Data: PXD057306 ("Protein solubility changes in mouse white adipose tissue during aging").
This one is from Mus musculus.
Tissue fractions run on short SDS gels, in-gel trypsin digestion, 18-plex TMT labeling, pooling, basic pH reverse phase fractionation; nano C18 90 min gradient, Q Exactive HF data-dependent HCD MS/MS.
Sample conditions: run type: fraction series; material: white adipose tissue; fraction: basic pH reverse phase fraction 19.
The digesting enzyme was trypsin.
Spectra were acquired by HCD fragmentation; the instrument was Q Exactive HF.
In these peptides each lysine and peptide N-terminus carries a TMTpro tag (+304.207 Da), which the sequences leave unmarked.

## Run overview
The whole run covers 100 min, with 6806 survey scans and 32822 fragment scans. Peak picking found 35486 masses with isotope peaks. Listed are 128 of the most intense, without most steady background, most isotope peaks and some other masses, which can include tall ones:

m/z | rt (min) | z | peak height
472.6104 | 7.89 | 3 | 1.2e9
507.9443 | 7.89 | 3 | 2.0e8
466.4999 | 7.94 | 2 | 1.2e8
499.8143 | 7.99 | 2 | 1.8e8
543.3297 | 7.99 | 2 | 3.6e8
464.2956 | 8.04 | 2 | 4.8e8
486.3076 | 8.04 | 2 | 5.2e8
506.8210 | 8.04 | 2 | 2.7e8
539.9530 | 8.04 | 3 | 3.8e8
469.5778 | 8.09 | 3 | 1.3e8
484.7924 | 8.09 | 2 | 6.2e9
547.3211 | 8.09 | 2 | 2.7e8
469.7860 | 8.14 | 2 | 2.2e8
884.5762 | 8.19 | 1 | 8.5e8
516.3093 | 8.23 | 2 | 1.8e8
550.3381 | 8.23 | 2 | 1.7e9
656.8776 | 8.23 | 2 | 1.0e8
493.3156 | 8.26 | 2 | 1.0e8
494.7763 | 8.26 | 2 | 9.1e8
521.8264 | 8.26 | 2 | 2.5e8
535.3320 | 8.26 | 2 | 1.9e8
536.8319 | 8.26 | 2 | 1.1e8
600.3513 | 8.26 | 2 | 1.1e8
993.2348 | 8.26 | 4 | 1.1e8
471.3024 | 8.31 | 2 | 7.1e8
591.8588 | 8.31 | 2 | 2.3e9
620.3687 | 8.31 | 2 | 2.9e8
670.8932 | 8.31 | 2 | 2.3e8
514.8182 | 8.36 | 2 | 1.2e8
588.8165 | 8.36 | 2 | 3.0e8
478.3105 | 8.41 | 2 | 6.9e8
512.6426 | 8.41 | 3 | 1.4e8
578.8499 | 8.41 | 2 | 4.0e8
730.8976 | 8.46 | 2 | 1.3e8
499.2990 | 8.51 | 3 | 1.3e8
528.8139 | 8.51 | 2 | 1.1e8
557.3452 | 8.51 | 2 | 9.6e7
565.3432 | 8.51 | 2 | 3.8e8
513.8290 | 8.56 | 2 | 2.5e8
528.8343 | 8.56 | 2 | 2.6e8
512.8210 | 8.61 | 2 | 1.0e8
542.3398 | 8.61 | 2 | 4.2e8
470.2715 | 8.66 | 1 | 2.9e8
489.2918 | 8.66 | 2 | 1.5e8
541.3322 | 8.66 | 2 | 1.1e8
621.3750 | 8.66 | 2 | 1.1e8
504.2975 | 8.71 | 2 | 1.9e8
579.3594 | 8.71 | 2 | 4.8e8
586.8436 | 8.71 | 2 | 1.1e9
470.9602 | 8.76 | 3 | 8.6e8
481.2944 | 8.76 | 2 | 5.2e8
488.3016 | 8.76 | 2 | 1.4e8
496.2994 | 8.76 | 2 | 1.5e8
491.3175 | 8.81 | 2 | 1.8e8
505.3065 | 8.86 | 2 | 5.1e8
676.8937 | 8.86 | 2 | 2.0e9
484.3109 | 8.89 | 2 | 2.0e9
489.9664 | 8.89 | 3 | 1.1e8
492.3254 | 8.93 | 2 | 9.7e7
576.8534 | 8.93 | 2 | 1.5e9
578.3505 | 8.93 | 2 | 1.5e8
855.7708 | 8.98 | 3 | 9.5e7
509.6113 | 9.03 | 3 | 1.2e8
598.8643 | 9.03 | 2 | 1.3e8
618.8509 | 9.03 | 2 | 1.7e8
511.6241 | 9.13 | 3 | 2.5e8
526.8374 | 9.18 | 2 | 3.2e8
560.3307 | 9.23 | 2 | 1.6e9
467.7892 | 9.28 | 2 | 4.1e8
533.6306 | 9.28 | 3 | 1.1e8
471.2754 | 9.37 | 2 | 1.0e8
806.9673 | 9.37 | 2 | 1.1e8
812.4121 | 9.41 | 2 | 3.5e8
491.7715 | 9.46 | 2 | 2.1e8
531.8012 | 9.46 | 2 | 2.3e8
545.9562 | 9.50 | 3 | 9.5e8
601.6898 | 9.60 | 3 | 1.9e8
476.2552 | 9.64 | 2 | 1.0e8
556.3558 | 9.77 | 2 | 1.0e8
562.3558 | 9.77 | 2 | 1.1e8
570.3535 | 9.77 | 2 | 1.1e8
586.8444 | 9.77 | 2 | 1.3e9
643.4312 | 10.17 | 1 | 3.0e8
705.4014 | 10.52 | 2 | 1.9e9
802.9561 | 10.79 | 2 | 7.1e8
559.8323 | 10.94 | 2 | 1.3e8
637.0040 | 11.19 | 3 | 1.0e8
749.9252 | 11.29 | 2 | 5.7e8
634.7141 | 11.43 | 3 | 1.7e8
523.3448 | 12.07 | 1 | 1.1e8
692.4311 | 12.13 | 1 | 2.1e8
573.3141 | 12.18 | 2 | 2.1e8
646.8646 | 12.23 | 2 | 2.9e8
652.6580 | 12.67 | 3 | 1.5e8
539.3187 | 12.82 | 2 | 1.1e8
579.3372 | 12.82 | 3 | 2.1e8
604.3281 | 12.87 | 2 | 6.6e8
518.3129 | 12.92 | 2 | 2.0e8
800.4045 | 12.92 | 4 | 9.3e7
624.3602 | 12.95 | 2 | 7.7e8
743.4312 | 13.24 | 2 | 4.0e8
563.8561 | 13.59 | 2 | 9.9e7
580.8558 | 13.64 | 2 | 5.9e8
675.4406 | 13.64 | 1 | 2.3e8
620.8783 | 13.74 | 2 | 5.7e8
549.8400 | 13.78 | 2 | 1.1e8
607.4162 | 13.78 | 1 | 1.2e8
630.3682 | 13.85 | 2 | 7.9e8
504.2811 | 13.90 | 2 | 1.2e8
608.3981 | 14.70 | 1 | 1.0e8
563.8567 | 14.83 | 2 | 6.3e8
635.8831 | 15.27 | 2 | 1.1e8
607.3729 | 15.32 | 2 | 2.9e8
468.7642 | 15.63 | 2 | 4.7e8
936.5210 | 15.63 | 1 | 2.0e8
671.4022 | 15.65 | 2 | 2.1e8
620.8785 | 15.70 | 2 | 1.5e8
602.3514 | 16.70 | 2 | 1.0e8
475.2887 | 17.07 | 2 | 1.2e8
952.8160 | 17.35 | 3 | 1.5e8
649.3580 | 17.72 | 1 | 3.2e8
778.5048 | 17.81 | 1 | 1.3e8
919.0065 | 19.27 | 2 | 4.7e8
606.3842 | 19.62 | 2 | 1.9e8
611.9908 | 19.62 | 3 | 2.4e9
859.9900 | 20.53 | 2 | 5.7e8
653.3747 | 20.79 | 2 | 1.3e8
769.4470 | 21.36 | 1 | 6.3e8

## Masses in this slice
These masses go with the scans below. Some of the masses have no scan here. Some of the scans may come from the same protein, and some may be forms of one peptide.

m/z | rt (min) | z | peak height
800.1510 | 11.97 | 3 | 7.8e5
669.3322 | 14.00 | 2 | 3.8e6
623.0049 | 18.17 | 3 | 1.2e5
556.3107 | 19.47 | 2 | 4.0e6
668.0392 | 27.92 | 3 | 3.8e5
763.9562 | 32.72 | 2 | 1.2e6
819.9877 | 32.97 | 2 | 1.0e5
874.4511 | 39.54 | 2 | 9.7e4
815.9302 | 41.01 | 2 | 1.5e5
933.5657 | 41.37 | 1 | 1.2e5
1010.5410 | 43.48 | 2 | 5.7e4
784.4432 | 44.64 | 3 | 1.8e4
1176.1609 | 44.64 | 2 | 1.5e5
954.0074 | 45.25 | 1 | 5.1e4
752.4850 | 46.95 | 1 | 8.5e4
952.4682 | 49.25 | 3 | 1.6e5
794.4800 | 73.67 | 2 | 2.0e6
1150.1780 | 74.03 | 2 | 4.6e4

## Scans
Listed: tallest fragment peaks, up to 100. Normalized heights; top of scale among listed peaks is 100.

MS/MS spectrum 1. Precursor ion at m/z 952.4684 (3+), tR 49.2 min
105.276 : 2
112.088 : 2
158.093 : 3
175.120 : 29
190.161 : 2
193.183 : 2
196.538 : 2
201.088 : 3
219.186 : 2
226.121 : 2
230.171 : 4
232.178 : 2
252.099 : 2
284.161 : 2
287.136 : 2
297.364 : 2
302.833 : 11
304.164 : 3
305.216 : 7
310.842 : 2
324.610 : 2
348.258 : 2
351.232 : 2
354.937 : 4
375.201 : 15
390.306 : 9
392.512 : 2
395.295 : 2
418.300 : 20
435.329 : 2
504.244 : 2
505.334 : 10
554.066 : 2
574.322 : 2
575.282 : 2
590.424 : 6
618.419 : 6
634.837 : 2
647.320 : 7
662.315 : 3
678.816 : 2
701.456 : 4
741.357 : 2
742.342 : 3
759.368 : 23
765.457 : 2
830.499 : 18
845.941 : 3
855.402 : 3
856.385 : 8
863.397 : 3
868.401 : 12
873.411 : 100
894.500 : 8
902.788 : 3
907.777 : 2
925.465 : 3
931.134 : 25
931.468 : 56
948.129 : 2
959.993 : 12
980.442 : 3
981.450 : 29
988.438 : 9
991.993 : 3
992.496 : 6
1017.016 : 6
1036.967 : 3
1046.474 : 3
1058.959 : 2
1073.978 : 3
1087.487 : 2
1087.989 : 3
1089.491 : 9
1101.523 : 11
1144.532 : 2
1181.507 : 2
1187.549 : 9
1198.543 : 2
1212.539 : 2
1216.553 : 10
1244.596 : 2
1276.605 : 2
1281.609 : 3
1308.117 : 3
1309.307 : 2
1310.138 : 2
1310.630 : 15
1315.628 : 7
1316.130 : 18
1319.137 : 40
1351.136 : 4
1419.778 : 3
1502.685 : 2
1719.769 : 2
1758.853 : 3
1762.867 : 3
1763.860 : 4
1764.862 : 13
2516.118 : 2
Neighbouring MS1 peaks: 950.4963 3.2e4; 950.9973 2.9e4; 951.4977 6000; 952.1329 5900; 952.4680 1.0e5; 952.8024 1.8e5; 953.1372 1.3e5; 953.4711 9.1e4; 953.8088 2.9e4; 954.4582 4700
Putative IDs:
  LSLM[Oxidation]EPESEFRDIDNPSAEAER 99%
Matched peaks: Imm-R-NH3 = 112.088, y1-NH3 = 158.093, y1 = 175.120, AE internal = 201.088, y2-NH3 = 287.136, y2 = 304.164, cleaved tag = 305.216, y3 = 375.201, a1 = 390.306, b1 = 418.300, y4 = 504.244, b2 = 505.334, y5 = 575.282, a3 = 590.424, b3 = 618.419, y6 = 662.315, b4-CH4SO = 701.456, y7-H2O = 741.357, y7-NH3 = 742.342, y7 = 759.368, b4 = 765.457, b5-CH4SO = 830.499, y8-H2O = 855.402, y8-NH3 = 856.385, y15 2+ = 868.401, y8 = 873.411, b5 = 894.500, precursor-CH4SO 3+ = 931.134, precursor-CH4SO 3+ M+1 = 931.468, y17 2+ = 981.450, y9 = 988.438, b14 2+ = 991.993, b14 2+ M+1 = 992.496, y18-H2O 2+ = 1036.967, y10 = 1101.523, y11-H2O = 1198.543, y11 = 1216.553, y13-NH3 = 1502.685

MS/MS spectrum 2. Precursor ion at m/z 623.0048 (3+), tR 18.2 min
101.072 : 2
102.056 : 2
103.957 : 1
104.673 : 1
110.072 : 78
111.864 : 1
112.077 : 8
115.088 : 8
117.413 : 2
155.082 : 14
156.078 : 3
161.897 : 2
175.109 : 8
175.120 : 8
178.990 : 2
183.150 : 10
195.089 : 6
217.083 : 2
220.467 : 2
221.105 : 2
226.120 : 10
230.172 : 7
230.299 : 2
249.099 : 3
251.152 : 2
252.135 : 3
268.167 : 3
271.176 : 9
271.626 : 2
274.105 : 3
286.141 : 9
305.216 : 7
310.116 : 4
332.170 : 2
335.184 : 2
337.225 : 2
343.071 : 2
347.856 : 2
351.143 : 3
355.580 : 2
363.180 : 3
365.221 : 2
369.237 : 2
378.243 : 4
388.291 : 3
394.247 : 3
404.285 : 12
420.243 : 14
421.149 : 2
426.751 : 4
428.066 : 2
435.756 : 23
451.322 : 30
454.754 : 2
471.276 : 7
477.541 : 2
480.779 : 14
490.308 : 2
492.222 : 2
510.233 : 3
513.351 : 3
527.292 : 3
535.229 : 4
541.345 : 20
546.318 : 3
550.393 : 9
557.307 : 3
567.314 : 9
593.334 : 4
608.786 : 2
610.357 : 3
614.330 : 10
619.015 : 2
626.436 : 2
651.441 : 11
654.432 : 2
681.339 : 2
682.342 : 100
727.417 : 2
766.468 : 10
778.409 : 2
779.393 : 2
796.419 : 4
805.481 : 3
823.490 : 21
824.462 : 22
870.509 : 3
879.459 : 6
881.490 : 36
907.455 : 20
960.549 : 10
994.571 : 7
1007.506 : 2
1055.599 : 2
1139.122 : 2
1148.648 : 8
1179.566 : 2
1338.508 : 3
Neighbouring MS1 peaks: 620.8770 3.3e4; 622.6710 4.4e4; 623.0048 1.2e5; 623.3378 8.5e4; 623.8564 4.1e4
Putative IDs:
  DFDPQHGDTVK 99%
Matched peaks: Imm-Q = 101.072, Imm-H = 110.072, HG internal = 195.089, DT internal = 217.083, PQ internal = 226.120, GDT internal = 274.105, cleaved tag = 305.216, HGD internal = 310.116, PQH internal = 363.180, b1 = 420.243, y1 = 451.322, y6 2+ = 480.779, PQHGD internal = 535.229, y2 = 550.393, b2 = 567.314, y8 2+ = 593.334, b8 2+ = 608.786, y3 = 651.441, b3 = 682.342, y4 = 766.468, b4 = 779.393, y5-H2O = 805.481, y5 = 823.490, a5 = 879.459, b5 = 907.455, y6 = 960.549

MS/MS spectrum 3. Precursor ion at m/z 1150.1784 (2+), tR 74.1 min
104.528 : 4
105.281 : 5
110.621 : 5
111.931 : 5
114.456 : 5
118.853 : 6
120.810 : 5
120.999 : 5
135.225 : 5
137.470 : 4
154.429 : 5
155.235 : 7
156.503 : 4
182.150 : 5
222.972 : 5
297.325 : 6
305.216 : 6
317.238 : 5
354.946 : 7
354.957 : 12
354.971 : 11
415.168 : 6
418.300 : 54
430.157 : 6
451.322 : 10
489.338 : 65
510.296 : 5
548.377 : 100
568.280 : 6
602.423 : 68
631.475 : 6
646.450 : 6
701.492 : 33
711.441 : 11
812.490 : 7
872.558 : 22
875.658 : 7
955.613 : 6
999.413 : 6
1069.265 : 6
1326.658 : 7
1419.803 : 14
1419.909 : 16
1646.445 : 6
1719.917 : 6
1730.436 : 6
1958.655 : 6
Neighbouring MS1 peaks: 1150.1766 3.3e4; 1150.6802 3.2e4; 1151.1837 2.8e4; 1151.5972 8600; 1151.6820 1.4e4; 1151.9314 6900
Putative IDs:
  LALVGNWGTTGLTYPK 99%
Matched peaks: cleaved tag = 305.216, b1 = 418.300, y1 = 451.322, b2 = 489.338, y2 = 548.377, b3 = 602.423, b4 = 701.492, y3 = 711.441, y4 = 812.490, b6 = 872.558

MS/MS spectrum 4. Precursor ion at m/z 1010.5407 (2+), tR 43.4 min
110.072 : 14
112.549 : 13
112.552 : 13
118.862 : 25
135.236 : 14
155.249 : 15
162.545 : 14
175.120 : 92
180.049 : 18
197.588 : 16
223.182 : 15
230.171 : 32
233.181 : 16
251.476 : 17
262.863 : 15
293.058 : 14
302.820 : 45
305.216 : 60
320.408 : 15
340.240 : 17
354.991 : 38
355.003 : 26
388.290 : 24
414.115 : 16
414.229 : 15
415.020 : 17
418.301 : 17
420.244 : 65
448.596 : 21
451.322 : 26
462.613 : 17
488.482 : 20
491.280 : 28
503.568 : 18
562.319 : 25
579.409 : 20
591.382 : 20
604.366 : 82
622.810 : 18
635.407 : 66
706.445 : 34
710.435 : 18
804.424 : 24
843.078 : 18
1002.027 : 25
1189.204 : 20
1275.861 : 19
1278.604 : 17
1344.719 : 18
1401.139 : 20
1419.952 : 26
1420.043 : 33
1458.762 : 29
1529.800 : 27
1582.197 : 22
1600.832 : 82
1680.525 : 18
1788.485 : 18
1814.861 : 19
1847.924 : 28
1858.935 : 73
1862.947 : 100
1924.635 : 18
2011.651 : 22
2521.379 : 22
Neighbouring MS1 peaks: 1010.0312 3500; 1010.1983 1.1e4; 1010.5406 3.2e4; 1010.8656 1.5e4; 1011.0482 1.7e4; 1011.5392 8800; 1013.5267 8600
Putative IDs:
  DAANQSIQEAAILTDR 85%
Matched peaks: y1 = 175.120, cleaved tag = 305.216, b1 = 420.244, b2 = 491.280, b3 = 562.319, b5 = 804.424, precursor-NH3 2+ = 1002.027, y12 = 1344.719, y13 = 1458.762, y14 = 1529.800, y15 = 1600.832

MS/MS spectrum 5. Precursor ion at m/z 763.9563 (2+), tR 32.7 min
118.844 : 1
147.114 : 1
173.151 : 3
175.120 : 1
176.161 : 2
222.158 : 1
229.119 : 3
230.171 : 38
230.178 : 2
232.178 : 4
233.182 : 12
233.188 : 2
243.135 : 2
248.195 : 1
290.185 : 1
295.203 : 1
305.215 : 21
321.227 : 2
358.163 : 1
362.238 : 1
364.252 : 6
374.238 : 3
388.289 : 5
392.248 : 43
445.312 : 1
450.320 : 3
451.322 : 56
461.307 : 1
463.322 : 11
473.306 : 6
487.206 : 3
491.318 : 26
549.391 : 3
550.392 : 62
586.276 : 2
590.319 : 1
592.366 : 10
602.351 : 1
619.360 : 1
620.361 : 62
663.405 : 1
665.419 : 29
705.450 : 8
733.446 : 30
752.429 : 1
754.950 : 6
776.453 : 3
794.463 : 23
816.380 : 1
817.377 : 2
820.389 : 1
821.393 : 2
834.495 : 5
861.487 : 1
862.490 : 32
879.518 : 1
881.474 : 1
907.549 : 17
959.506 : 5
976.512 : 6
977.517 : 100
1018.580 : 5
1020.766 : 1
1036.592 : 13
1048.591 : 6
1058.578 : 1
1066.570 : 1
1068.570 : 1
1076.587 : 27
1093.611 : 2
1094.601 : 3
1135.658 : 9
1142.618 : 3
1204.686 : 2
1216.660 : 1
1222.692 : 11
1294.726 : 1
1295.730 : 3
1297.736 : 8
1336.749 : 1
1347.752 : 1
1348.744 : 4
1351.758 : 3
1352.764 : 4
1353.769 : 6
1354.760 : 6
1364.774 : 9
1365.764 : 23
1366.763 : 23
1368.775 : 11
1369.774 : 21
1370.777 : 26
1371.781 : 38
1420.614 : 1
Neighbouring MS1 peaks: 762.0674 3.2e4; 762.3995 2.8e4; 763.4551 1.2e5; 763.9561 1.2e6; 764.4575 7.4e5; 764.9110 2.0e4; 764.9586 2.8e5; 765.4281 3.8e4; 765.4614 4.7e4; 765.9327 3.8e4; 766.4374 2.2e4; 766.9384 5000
Putative IDs:
  SVELEDVK 99%
Matched peaks: VE internal = 229.119, EL internal = 243.135, cleaved tag = 305.215, LED internal = 358.163, a1 = 364.252, b1 = 392.248, y1 = 451.322, a2 = 463.322, b2-H2O = 473.306, ELED internal = 487.206, b2 = 491.318, y2 = 550.392, a3 = 592.366, b3-H2O = 602.351, b3 = 620.361, y3 = 665.419, a4 = 705.450, b4 = 733.446, precursor-H2O 2+ = 754.950, y4-H2O = 776.453, y4 = 794.463, a5 = 834.495, b5 = 862.490, y5 = 907.549, b6-H2O = 959.506, b6 = 977.517, y6-H2O = 1018.580, y6 = 1036.592, a7 = 1048.591, b7-H2O = 1058.578, b7 = 1076.587, y7 = 1135.658

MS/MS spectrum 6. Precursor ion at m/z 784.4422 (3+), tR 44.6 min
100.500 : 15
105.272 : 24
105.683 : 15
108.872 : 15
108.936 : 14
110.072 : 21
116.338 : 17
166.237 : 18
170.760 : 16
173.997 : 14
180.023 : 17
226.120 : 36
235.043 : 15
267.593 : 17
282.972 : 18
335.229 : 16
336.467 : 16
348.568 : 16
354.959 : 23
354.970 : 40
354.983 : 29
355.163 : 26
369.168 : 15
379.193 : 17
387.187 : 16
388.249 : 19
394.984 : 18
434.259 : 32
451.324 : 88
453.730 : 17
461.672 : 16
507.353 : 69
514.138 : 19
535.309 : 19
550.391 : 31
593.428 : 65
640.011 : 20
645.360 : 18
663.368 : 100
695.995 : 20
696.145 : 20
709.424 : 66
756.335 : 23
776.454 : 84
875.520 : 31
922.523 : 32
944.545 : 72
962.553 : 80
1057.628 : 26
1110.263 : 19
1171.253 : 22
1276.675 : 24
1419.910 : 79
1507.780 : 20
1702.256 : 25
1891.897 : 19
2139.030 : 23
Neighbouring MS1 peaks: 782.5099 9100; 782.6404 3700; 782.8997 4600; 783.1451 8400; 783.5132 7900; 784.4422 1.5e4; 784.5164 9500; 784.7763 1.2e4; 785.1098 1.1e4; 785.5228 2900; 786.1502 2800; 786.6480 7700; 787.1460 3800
Putative IDs:
  ETQIVSLPQEENEVK 99%
Matched peaks: PQE internal = 355.163, b1 = 434.259, y1 = 451.324, b2 = 535.309, y2 = 550.391, b3-H2O = 645.360, b3 = 663.368, b4 = 776.454, b5 = 875.520, y5 = 922.523, b6-H2O = 944.545, b6 = 962.553, b7-H2O = 1057.628, y8 = 1276.675

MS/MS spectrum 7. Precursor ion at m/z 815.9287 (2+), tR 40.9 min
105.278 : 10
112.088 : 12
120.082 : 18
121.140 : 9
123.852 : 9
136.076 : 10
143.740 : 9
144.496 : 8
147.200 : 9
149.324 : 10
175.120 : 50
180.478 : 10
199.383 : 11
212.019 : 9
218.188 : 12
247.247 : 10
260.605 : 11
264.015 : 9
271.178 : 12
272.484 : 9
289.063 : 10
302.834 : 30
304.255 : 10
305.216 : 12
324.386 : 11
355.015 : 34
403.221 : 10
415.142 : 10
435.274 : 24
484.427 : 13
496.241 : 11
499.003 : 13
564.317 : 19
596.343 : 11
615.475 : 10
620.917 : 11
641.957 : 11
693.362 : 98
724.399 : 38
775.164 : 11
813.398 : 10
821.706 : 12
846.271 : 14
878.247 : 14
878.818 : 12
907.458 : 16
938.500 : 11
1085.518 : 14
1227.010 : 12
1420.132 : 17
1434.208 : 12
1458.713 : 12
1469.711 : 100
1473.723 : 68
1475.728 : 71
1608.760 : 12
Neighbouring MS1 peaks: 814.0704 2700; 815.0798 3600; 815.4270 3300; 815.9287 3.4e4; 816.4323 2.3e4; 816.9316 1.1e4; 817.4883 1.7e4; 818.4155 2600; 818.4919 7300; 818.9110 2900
Putative IDs:
  YQQVDEEFLR 99%
Matched peaks: Imm-R-NH3 = 112.088, Imm-F = 120.082, Imm-Y = 136.076, y1 = 175.120, y2-NH3 = 271.178, cleaved tag = 305.216, y3 = 435.274, y4 = 564.317, b2 = 596.343, y5 = 693.362, b3 = 724.399, y7 = 907.458, b5 = 938.500

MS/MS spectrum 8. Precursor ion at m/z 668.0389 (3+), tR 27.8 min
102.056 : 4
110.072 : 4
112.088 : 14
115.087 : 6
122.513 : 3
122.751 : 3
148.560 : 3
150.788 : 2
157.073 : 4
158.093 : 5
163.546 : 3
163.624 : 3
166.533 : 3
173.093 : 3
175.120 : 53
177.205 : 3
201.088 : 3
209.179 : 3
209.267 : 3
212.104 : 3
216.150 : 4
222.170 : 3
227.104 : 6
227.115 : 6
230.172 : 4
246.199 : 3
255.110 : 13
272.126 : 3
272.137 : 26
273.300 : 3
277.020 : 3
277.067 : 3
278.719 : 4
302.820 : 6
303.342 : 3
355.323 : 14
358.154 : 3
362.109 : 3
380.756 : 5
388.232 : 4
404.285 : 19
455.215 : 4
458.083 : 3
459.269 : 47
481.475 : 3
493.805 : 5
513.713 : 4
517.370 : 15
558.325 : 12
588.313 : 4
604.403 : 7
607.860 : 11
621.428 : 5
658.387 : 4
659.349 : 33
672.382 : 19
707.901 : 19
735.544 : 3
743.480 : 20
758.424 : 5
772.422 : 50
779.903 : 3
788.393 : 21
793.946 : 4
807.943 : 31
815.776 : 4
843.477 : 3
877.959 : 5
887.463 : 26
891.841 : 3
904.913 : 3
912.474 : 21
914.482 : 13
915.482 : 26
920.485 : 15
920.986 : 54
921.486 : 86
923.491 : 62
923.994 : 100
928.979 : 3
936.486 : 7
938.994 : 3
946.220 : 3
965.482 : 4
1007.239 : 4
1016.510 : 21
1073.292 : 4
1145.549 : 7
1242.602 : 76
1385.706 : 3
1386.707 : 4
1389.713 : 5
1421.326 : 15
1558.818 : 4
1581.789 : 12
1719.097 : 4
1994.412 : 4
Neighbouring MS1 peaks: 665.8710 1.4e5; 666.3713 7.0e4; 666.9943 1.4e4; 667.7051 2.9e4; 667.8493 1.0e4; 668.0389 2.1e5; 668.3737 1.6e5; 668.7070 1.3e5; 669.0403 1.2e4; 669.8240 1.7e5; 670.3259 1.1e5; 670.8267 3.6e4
Putative IDs:
  GVALPETIEEAENLGR 85%
  VGALPETIEEAENLGR 5%
The peaks leave doubt about the order of one residue pair.
Matched peaks (best match): Imm-E = 102.056, Imm-R-NH3 = 112.088, y1-NH3 = 158.093, y1 = 175.120, y4 = 459.269, y5 = 588.313, y6 = 659.349, y7 = 788.393, y11-H2O = 1242.602

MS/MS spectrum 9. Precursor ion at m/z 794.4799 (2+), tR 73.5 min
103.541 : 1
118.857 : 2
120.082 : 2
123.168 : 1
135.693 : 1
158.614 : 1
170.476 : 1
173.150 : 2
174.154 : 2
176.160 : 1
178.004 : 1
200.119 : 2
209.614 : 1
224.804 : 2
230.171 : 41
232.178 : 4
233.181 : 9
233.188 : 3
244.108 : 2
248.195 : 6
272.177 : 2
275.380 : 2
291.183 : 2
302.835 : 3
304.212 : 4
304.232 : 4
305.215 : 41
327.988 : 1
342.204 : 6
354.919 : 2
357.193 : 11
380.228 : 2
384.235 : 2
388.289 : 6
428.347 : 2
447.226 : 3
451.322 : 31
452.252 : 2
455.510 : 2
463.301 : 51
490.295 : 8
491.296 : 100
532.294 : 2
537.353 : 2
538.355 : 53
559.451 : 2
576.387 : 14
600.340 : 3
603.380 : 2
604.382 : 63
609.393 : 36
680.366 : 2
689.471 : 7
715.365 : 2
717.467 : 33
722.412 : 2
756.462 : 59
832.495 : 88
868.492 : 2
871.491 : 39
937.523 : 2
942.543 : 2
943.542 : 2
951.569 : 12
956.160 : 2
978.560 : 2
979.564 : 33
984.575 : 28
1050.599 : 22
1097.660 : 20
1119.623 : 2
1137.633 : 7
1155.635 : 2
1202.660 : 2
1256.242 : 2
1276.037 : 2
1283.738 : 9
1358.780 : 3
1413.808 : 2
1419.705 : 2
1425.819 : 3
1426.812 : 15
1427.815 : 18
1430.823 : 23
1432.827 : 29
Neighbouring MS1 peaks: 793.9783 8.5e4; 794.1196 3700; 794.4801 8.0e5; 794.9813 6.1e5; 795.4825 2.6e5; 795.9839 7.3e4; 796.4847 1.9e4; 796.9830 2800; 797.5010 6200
Putative IDs:
  WLLDFASK 99%
Matched peaks: Imm-F = 120.082, cleaved tag = 305.215, LLD internal = 342.204, LDFA internal = 447.226, y1 = 451.322, a1 = 463.301, b1 = 491.296, y2 = 538.355, a2 = 576.387, b2 = 604.382, y3 = 609.393, a3 = 689.471, b3 = 717.467, y4 = 756.462, b4 = 832.495, y5 = 871.491, a5 = 951.569, b5 = 979.564, y6 = 984.575, b6 = 1050.599, y7 = 1097.660, b7-H2O = 1119.623, b7 = 1137.633

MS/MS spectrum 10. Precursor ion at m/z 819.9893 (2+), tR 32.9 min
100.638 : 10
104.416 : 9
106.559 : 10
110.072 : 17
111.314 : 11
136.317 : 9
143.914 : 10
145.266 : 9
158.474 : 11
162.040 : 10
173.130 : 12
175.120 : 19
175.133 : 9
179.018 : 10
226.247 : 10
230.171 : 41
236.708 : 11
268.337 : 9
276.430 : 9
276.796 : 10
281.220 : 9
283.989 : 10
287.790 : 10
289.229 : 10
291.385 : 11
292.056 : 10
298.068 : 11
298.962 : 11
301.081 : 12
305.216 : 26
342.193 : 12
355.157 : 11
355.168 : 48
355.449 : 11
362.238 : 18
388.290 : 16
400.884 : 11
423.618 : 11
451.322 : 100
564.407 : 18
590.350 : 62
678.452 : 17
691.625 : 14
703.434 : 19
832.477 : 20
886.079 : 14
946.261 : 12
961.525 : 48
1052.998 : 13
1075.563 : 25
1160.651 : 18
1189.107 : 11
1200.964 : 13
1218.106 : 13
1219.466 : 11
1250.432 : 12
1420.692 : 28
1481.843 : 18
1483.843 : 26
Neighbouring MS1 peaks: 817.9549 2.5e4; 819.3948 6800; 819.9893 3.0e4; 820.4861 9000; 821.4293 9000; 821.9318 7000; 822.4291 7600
Putative IDs:
  GVEIEEGGIK 99%
Matched peaks: cleaved tag = 305.216, b1 = 362.238, y1 = 451.322, y2 = 564.407, b3 = 590.350, y4 = 678.452, b4 = 703.434, b5 = 832.477, b6 = 961.525, b8 = 1075.563, y8-H2O = 1160.651

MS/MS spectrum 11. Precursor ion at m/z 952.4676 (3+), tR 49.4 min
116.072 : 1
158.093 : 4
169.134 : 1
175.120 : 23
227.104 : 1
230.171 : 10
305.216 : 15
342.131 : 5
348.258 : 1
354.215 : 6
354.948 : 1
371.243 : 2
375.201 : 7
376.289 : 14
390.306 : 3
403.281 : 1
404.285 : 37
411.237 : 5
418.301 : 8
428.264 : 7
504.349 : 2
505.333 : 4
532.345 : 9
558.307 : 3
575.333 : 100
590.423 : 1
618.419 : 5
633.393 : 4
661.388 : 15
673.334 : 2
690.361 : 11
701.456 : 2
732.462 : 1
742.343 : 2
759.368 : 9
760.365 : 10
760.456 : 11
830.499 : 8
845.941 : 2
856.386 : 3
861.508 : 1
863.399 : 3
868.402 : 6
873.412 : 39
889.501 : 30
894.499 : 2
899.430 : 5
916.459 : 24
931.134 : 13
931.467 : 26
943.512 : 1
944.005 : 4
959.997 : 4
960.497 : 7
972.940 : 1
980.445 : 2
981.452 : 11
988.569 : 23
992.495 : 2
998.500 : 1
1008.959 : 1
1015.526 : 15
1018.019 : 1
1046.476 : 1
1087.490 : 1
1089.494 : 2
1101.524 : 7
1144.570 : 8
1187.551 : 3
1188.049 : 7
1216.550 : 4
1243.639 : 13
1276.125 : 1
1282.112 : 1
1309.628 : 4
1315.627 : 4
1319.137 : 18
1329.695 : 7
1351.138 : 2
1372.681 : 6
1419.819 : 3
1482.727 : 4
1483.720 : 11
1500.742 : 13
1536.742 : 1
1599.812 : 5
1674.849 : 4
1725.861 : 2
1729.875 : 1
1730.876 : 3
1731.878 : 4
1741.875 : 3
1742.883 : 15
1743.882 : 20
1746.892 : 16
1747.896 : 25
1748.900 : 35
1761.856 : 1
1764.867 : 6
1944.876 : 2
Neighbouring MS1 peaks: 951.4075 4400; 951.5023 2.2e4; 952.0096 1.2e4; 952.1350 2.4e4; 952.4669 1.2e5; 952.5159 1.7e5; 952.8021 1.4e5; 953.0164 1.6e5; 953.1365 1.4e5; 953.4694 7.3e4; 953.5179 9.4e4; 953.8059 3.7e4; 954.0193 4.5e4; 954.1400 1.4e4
The same precursor as scan 1 and at about the same time. The peaks in common include scan 1's y1, y3, y7, y8, y10, y11, y15 2+ and y17 2+.
Putative IDs:
  LSLM[Oxidation]EPESEFRDIDNPSAEAER 99%
Matched peaks: y1-NH3 = 158.093, y1 = 175.120, cleaved tag = 305.216, y3 = 375.201, a1 = 390.306, b1 = 418.301, b2 = 505.333, a3 = 590.423, b3 = 618.419, b4-CH4SO = 701.456, y7-NH3 = 742.343, y7 = 759.368, y13 2+ = 760.365, b5-CH4SO = 830.499, y8-NH3 = 856.386, y15 2+ = 868.402, y8 = 873.412, b5 = 894.499, precursor-CH4SO 3+ = 931.134, precursor-CH4SO 3+ M+1 = 931.467, y17-NH3 2+ = 972.940, y17 2+ = 981.452, y10 = 1101.524, y11 = 1216.550, y17-NH3 = 1944.876
Probable second peptide in the scan: VQEVEVPEDFGPVR (2+), giving y3 = 371.243, y4 = 428.264, b2 = 532.345, y5 = 575.333, b3 = 661.388, y6 = 690.361, b4 = 760.456, b5 = 889.501, y8 = 916.459, b6 = 988.569, y9 = 1015.526, y10 = 1144.570, y11 = 1243.639, b9 = 1329.695, y12 = 1372.681, y13 = 1500.742

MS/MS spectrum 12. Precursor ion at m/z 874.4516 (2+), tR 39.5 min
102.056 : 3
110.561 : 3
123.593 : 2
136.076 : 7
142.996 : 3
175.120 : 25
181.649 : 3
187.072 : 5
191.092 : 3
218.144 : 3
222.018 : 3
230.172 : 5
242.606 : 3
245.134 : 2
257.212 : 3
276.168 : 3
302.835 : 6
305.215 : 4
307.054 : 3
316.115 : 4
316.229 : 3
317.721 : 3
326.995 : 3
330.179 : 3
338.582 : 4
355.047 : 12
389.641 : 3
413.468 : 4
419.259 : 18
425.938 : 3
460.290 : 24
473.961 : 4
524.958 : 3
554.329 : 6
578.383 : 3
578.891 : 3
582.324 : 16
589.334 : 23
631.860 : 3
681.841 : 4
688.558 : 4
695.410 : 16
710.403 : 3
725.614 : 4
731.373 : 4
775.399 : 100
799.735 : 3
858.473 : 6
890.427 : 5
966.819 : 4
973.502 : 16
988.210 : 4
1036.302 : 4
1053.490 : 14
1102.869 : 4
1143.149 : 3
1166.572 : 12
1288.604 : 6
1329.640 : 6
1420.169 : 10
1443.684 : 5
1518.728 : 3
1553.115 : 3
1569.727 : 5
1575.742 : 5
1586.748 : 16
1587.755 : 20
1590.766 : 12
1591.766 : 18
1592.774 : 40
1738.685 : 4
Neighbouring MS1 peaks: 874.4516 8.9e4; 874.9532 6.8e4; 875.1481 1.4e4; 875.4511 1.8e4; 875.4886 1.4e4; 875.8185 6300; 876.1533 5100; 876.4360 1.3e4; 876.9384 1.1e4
Putative IDs:
  NYLYDGEEIATR 99%
Matched peaks: Imm-E = 102.056, Imm-Y = 136.076, y1 = 175.120, GE internal = 187.072, y2 = 276.168, cleaved tag = 305.215, GEE internal = 316.115, y3-NH3 = 330.179, b1 = 419.259, y4 = 460.290, a2 = 554.329, b2 = 582.324, y5 = 589.334, b3 = 695.410, y7 = 775.399, b4 = 858.473, y8 = 890.427, b5 = 973.502, y9 = 1053.490, y10 = 1166.572, b8 = 1288.604, y11 = 1329.640

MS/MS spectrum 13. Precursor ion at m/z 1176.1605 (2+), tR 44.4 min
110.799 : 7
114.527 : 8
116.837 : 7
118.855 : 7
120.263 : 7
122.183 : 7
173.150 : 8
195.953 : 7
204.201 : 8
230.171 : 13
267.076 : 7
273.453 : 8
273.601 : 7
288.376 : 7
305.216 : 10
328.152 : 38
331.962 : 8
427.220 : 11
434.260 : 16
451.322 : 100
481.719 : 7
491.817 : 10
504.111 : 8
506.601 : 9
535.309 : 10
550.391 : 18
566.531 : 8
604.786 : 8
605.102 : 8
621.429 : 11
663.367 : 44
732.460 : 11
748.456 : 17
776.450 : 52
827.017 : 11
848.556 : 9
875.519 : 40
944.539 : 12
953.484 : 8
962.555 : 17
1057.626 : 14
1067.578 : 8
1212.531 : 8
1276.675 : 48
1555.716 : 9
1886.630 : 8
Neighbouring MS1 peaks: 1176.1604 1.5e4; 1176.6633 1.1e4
The same neutral mass as scan 6, at another charge and at about the same time. The peaks in common include that scan's b2, b3, b4, b5, b6, y1, y2 and y8.
Putative IDs:
  ETQIVSLPQEENEVK 99%
Matched peaks: cleaved tag = 305.216, b1 = 434.260, y1 = 451.322, b2 = 535.309, y2 = 550.391, b3 = 663.367, a4 = 748.456, b4 = 776.450, b5 = 875.519, b6-H2O = 944.539, b6 = 962.555, b7-H2O = 1057.626, y8 = 1276.675

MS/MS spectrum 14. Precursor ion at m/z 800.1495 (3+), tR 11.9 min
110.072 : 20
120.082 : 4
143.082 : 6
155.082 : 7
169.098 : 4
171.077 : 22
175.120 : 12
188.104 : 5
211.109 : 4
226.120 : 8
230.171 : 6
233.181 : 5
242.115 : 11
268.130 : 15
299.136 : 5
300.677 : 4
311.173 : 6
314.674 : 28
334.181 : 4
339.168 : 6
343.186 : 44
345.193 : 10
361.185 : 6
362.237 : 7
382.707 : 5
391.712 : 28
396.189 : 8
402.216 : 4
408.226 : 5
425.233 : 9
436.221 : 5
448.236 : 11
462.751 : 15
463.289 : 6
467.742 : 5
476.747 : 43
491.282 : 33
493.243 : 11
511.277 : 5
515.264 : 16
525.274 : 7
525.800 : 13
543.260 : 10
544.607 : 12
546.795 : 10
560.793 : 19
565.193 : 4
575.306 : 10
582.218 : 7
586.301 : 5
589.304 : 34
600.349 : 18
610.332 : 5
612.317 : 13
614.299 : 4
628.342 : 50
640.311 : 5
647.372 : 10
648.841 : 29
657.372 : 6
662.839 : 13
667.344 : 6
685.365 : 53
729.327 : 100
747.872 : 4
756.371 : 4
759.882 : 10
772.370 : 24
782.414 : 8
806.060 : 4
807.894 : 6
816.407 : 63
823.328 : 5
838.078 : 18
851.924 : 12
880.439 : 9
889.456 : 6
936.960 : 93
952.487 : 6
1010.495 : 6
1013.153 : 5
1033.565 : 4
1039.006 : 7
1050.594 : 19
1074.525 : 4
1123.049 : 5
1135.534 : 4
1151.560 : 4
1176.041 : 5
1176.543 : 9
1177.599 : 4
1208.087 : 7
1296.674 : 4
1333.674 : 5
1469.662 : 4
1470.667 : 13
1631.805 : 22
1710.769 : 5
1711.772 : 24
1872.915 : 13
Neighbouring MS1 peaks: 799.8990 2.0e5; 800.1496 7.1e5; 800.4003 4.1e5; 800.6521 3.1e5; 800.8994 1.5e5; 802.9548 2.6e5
Putative IDs: unidentified

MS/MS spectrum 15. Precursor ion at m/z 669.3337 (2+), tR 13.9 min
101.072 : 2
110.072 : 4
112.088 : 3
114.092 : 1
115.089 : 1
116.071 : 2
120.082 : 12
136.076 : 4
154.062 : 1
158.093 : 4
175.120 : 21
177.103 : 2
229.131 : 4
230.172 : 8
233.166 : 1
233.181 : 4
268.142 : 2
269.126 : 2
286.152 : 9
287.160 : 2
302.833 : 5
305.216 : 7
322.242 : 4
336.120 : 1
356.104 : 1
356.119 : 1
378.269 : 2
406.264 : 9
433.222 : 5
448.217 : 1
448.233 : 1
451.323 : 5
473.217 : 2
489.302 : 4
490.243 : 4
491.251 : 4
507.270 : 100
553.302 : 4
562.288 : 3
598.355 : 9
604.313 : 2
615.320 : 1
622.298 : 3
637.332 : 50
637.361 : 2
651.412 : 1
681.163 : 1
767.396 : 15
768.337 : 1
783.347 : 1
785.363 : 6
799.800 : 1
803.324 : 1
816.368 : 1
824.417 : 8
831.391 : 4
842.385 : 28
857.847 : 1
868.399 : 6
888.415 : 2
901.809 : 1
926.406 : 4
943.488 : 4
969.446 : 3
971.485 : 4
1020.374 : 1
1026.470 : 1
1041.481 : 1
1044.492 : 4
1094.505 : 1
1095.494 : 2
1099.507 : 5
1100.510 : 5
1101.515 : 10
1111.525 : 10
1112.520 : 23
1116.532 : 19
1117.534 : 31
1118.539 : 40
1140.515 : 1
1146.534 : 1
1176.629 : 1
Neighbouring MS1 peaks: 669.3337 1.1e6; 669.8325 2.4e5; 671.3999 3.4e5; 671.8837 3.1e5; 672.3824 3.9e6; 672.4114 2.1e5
Putative IDs:
  TM[Oxidation]YDGFQR 99%
Matched peaks: Imm-Q = 101.072, Imm-R-NH3 = 112.088, Imm-F = 120.082, Imm-Y = 136.076, y1-NH3 = 158.093, y1 = 175.120, y2-NH3 = 286.152, cleaved tag = 305.216, YDG internal = 336.120, a1 = 378.269, b1 = 406.264, y3-NH3 = 433.222, b2-CH4SO = 489.302, y4-NH3 = 490.243, y4 = 507.270, b2 = 553.302, y5 = 622.298, precursor-CH4SO 2+ = 637.332, b4-CH4SO = 767.396, y6-NH3 = 768.337, y6 = 785.363, b5-CH4SO = 824.417, b4 = 831.391, y7-CH4SO = 868.399, b5 = 888.415, b6-CH4SO = 971.485

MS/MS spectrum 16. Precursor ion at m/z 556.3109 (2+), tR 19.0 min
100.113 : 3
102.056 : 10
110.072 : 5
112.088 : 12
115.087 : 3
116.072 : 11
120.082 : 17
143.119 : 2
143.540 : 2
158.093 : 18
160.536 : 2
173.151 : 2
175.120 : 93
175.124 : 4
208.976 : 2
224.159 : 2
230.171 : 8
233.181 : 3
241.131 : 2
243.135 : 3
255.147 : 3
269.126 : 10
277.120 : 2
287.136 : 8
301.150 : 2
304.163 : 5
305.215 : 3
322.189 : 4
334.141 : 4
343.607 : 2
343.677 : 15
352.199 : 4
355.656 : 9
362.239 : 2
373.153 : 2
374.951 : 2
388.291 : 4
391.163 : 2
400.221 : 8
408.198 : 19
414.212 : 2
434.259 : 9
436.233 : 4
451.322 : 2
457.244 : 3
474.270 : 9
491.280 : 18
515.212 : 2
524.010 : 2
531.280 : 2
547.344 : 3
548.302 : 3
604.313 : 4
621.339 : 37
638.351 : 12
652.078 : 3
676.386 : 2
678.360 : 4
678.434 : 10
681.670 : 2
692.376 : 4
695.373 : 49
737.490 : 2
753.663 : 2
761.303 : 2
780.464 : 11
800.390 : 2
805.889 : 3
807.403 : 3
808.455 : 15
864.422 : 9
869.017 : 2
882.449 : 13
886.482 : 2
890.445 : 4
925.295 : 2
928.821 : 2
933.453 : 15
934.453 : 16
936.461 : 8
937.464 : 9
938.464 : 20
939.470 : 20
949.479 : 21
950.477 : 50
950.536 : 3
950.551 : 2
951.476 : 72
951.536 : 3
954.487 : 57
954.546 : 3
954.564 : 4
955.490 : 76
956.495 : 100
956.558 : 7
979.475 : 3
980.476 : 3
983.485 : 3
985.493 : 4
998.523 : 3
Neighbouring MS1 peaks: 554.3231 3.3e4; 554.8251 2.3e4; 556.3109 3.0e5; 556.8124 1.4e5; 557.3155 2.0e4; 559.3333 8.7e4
Putative IDs:
  GEFGLER 95%
Matched peaks: Imm-E = 102.056, Imm-R-NH3 = 112.088, Imm-F = 120.082, y1-NH3 = 158.093, y1 = 175.120, y2-NH3 = 287.136, y2 = 304.163, cleaved tag = 305.215, EFG internal = 334.141, b1 = 362.239, y3-NH3 = 400.221, y4-NH3 = 457.244, y4 = 474.270, b2 = 491.280, y5-NH3 = 604.313, y5 = 621.339, b3 = 638.351, b4 = 695.373, a5 = 780.464, b5 = 808.455

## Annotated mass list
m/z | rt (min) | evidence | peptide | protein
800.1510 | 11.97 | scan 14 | no label | -
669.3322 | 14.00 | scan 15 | TM[Oxidation]YDGFQR | Acsl1
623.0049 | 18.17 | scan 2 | DFDPQHGDTVK | Hck
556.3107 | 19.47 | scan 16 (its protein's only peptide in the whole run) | GEFGLER | Dtymk (rests on one peptide)
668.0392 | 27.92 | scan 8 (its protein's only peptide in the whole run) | GVALPETIEEAENLGR | Slc22a1 (rests on one peptide)
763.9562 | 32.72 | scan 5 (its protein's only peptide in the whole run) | SVELEDVK | Ap1m1 (or a close relative) (rests on one peptide)
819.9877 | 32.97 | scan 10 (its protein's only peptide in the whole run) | GVEIEEGGIK | Septin1 (rests on one peptide)
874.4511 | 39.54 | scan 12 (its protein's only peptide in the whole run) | NYLYDGEEIATR | Cel (rests on one peptide)
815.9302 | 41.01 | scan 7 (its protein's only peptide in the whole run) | YQQVDEEFLR | Pdgfrb (rests on one peptide)
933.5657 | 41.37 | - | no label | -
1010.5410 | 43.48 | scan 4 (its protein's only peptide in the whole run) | DAANQSIQEAAILTDR | Arhgap31 (rests on one peptide)
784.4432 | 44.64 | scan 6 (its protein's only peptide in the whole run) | ETQIVSLPQEENEVK | Acin1 (rests on one peptide)
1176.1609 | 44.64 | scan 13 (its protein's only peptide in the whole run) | ETQIVSLPQEENEVK | Acin1 (rests on one peptide)
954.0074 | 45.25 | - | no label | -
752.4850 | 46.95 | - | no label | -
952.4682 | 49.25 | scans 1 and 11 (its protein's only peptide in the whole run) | LSLM[Oxidation]EPESEFRDIDNPSAEAER | Plin1 (rests on one peptide)
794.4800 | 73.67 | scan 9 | WLLDFASK | Acsl1
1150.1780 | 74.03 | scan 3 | LALVGNWGTTGLTYPK | Dysf

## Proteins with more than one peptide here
- Scans 9 and 15: 2 peptides of Long-chain-fatty-acid--CoA ligase 1 (Acsl1, P41216). These scans cover residues 92-99 and 389-396 of its 699 residues.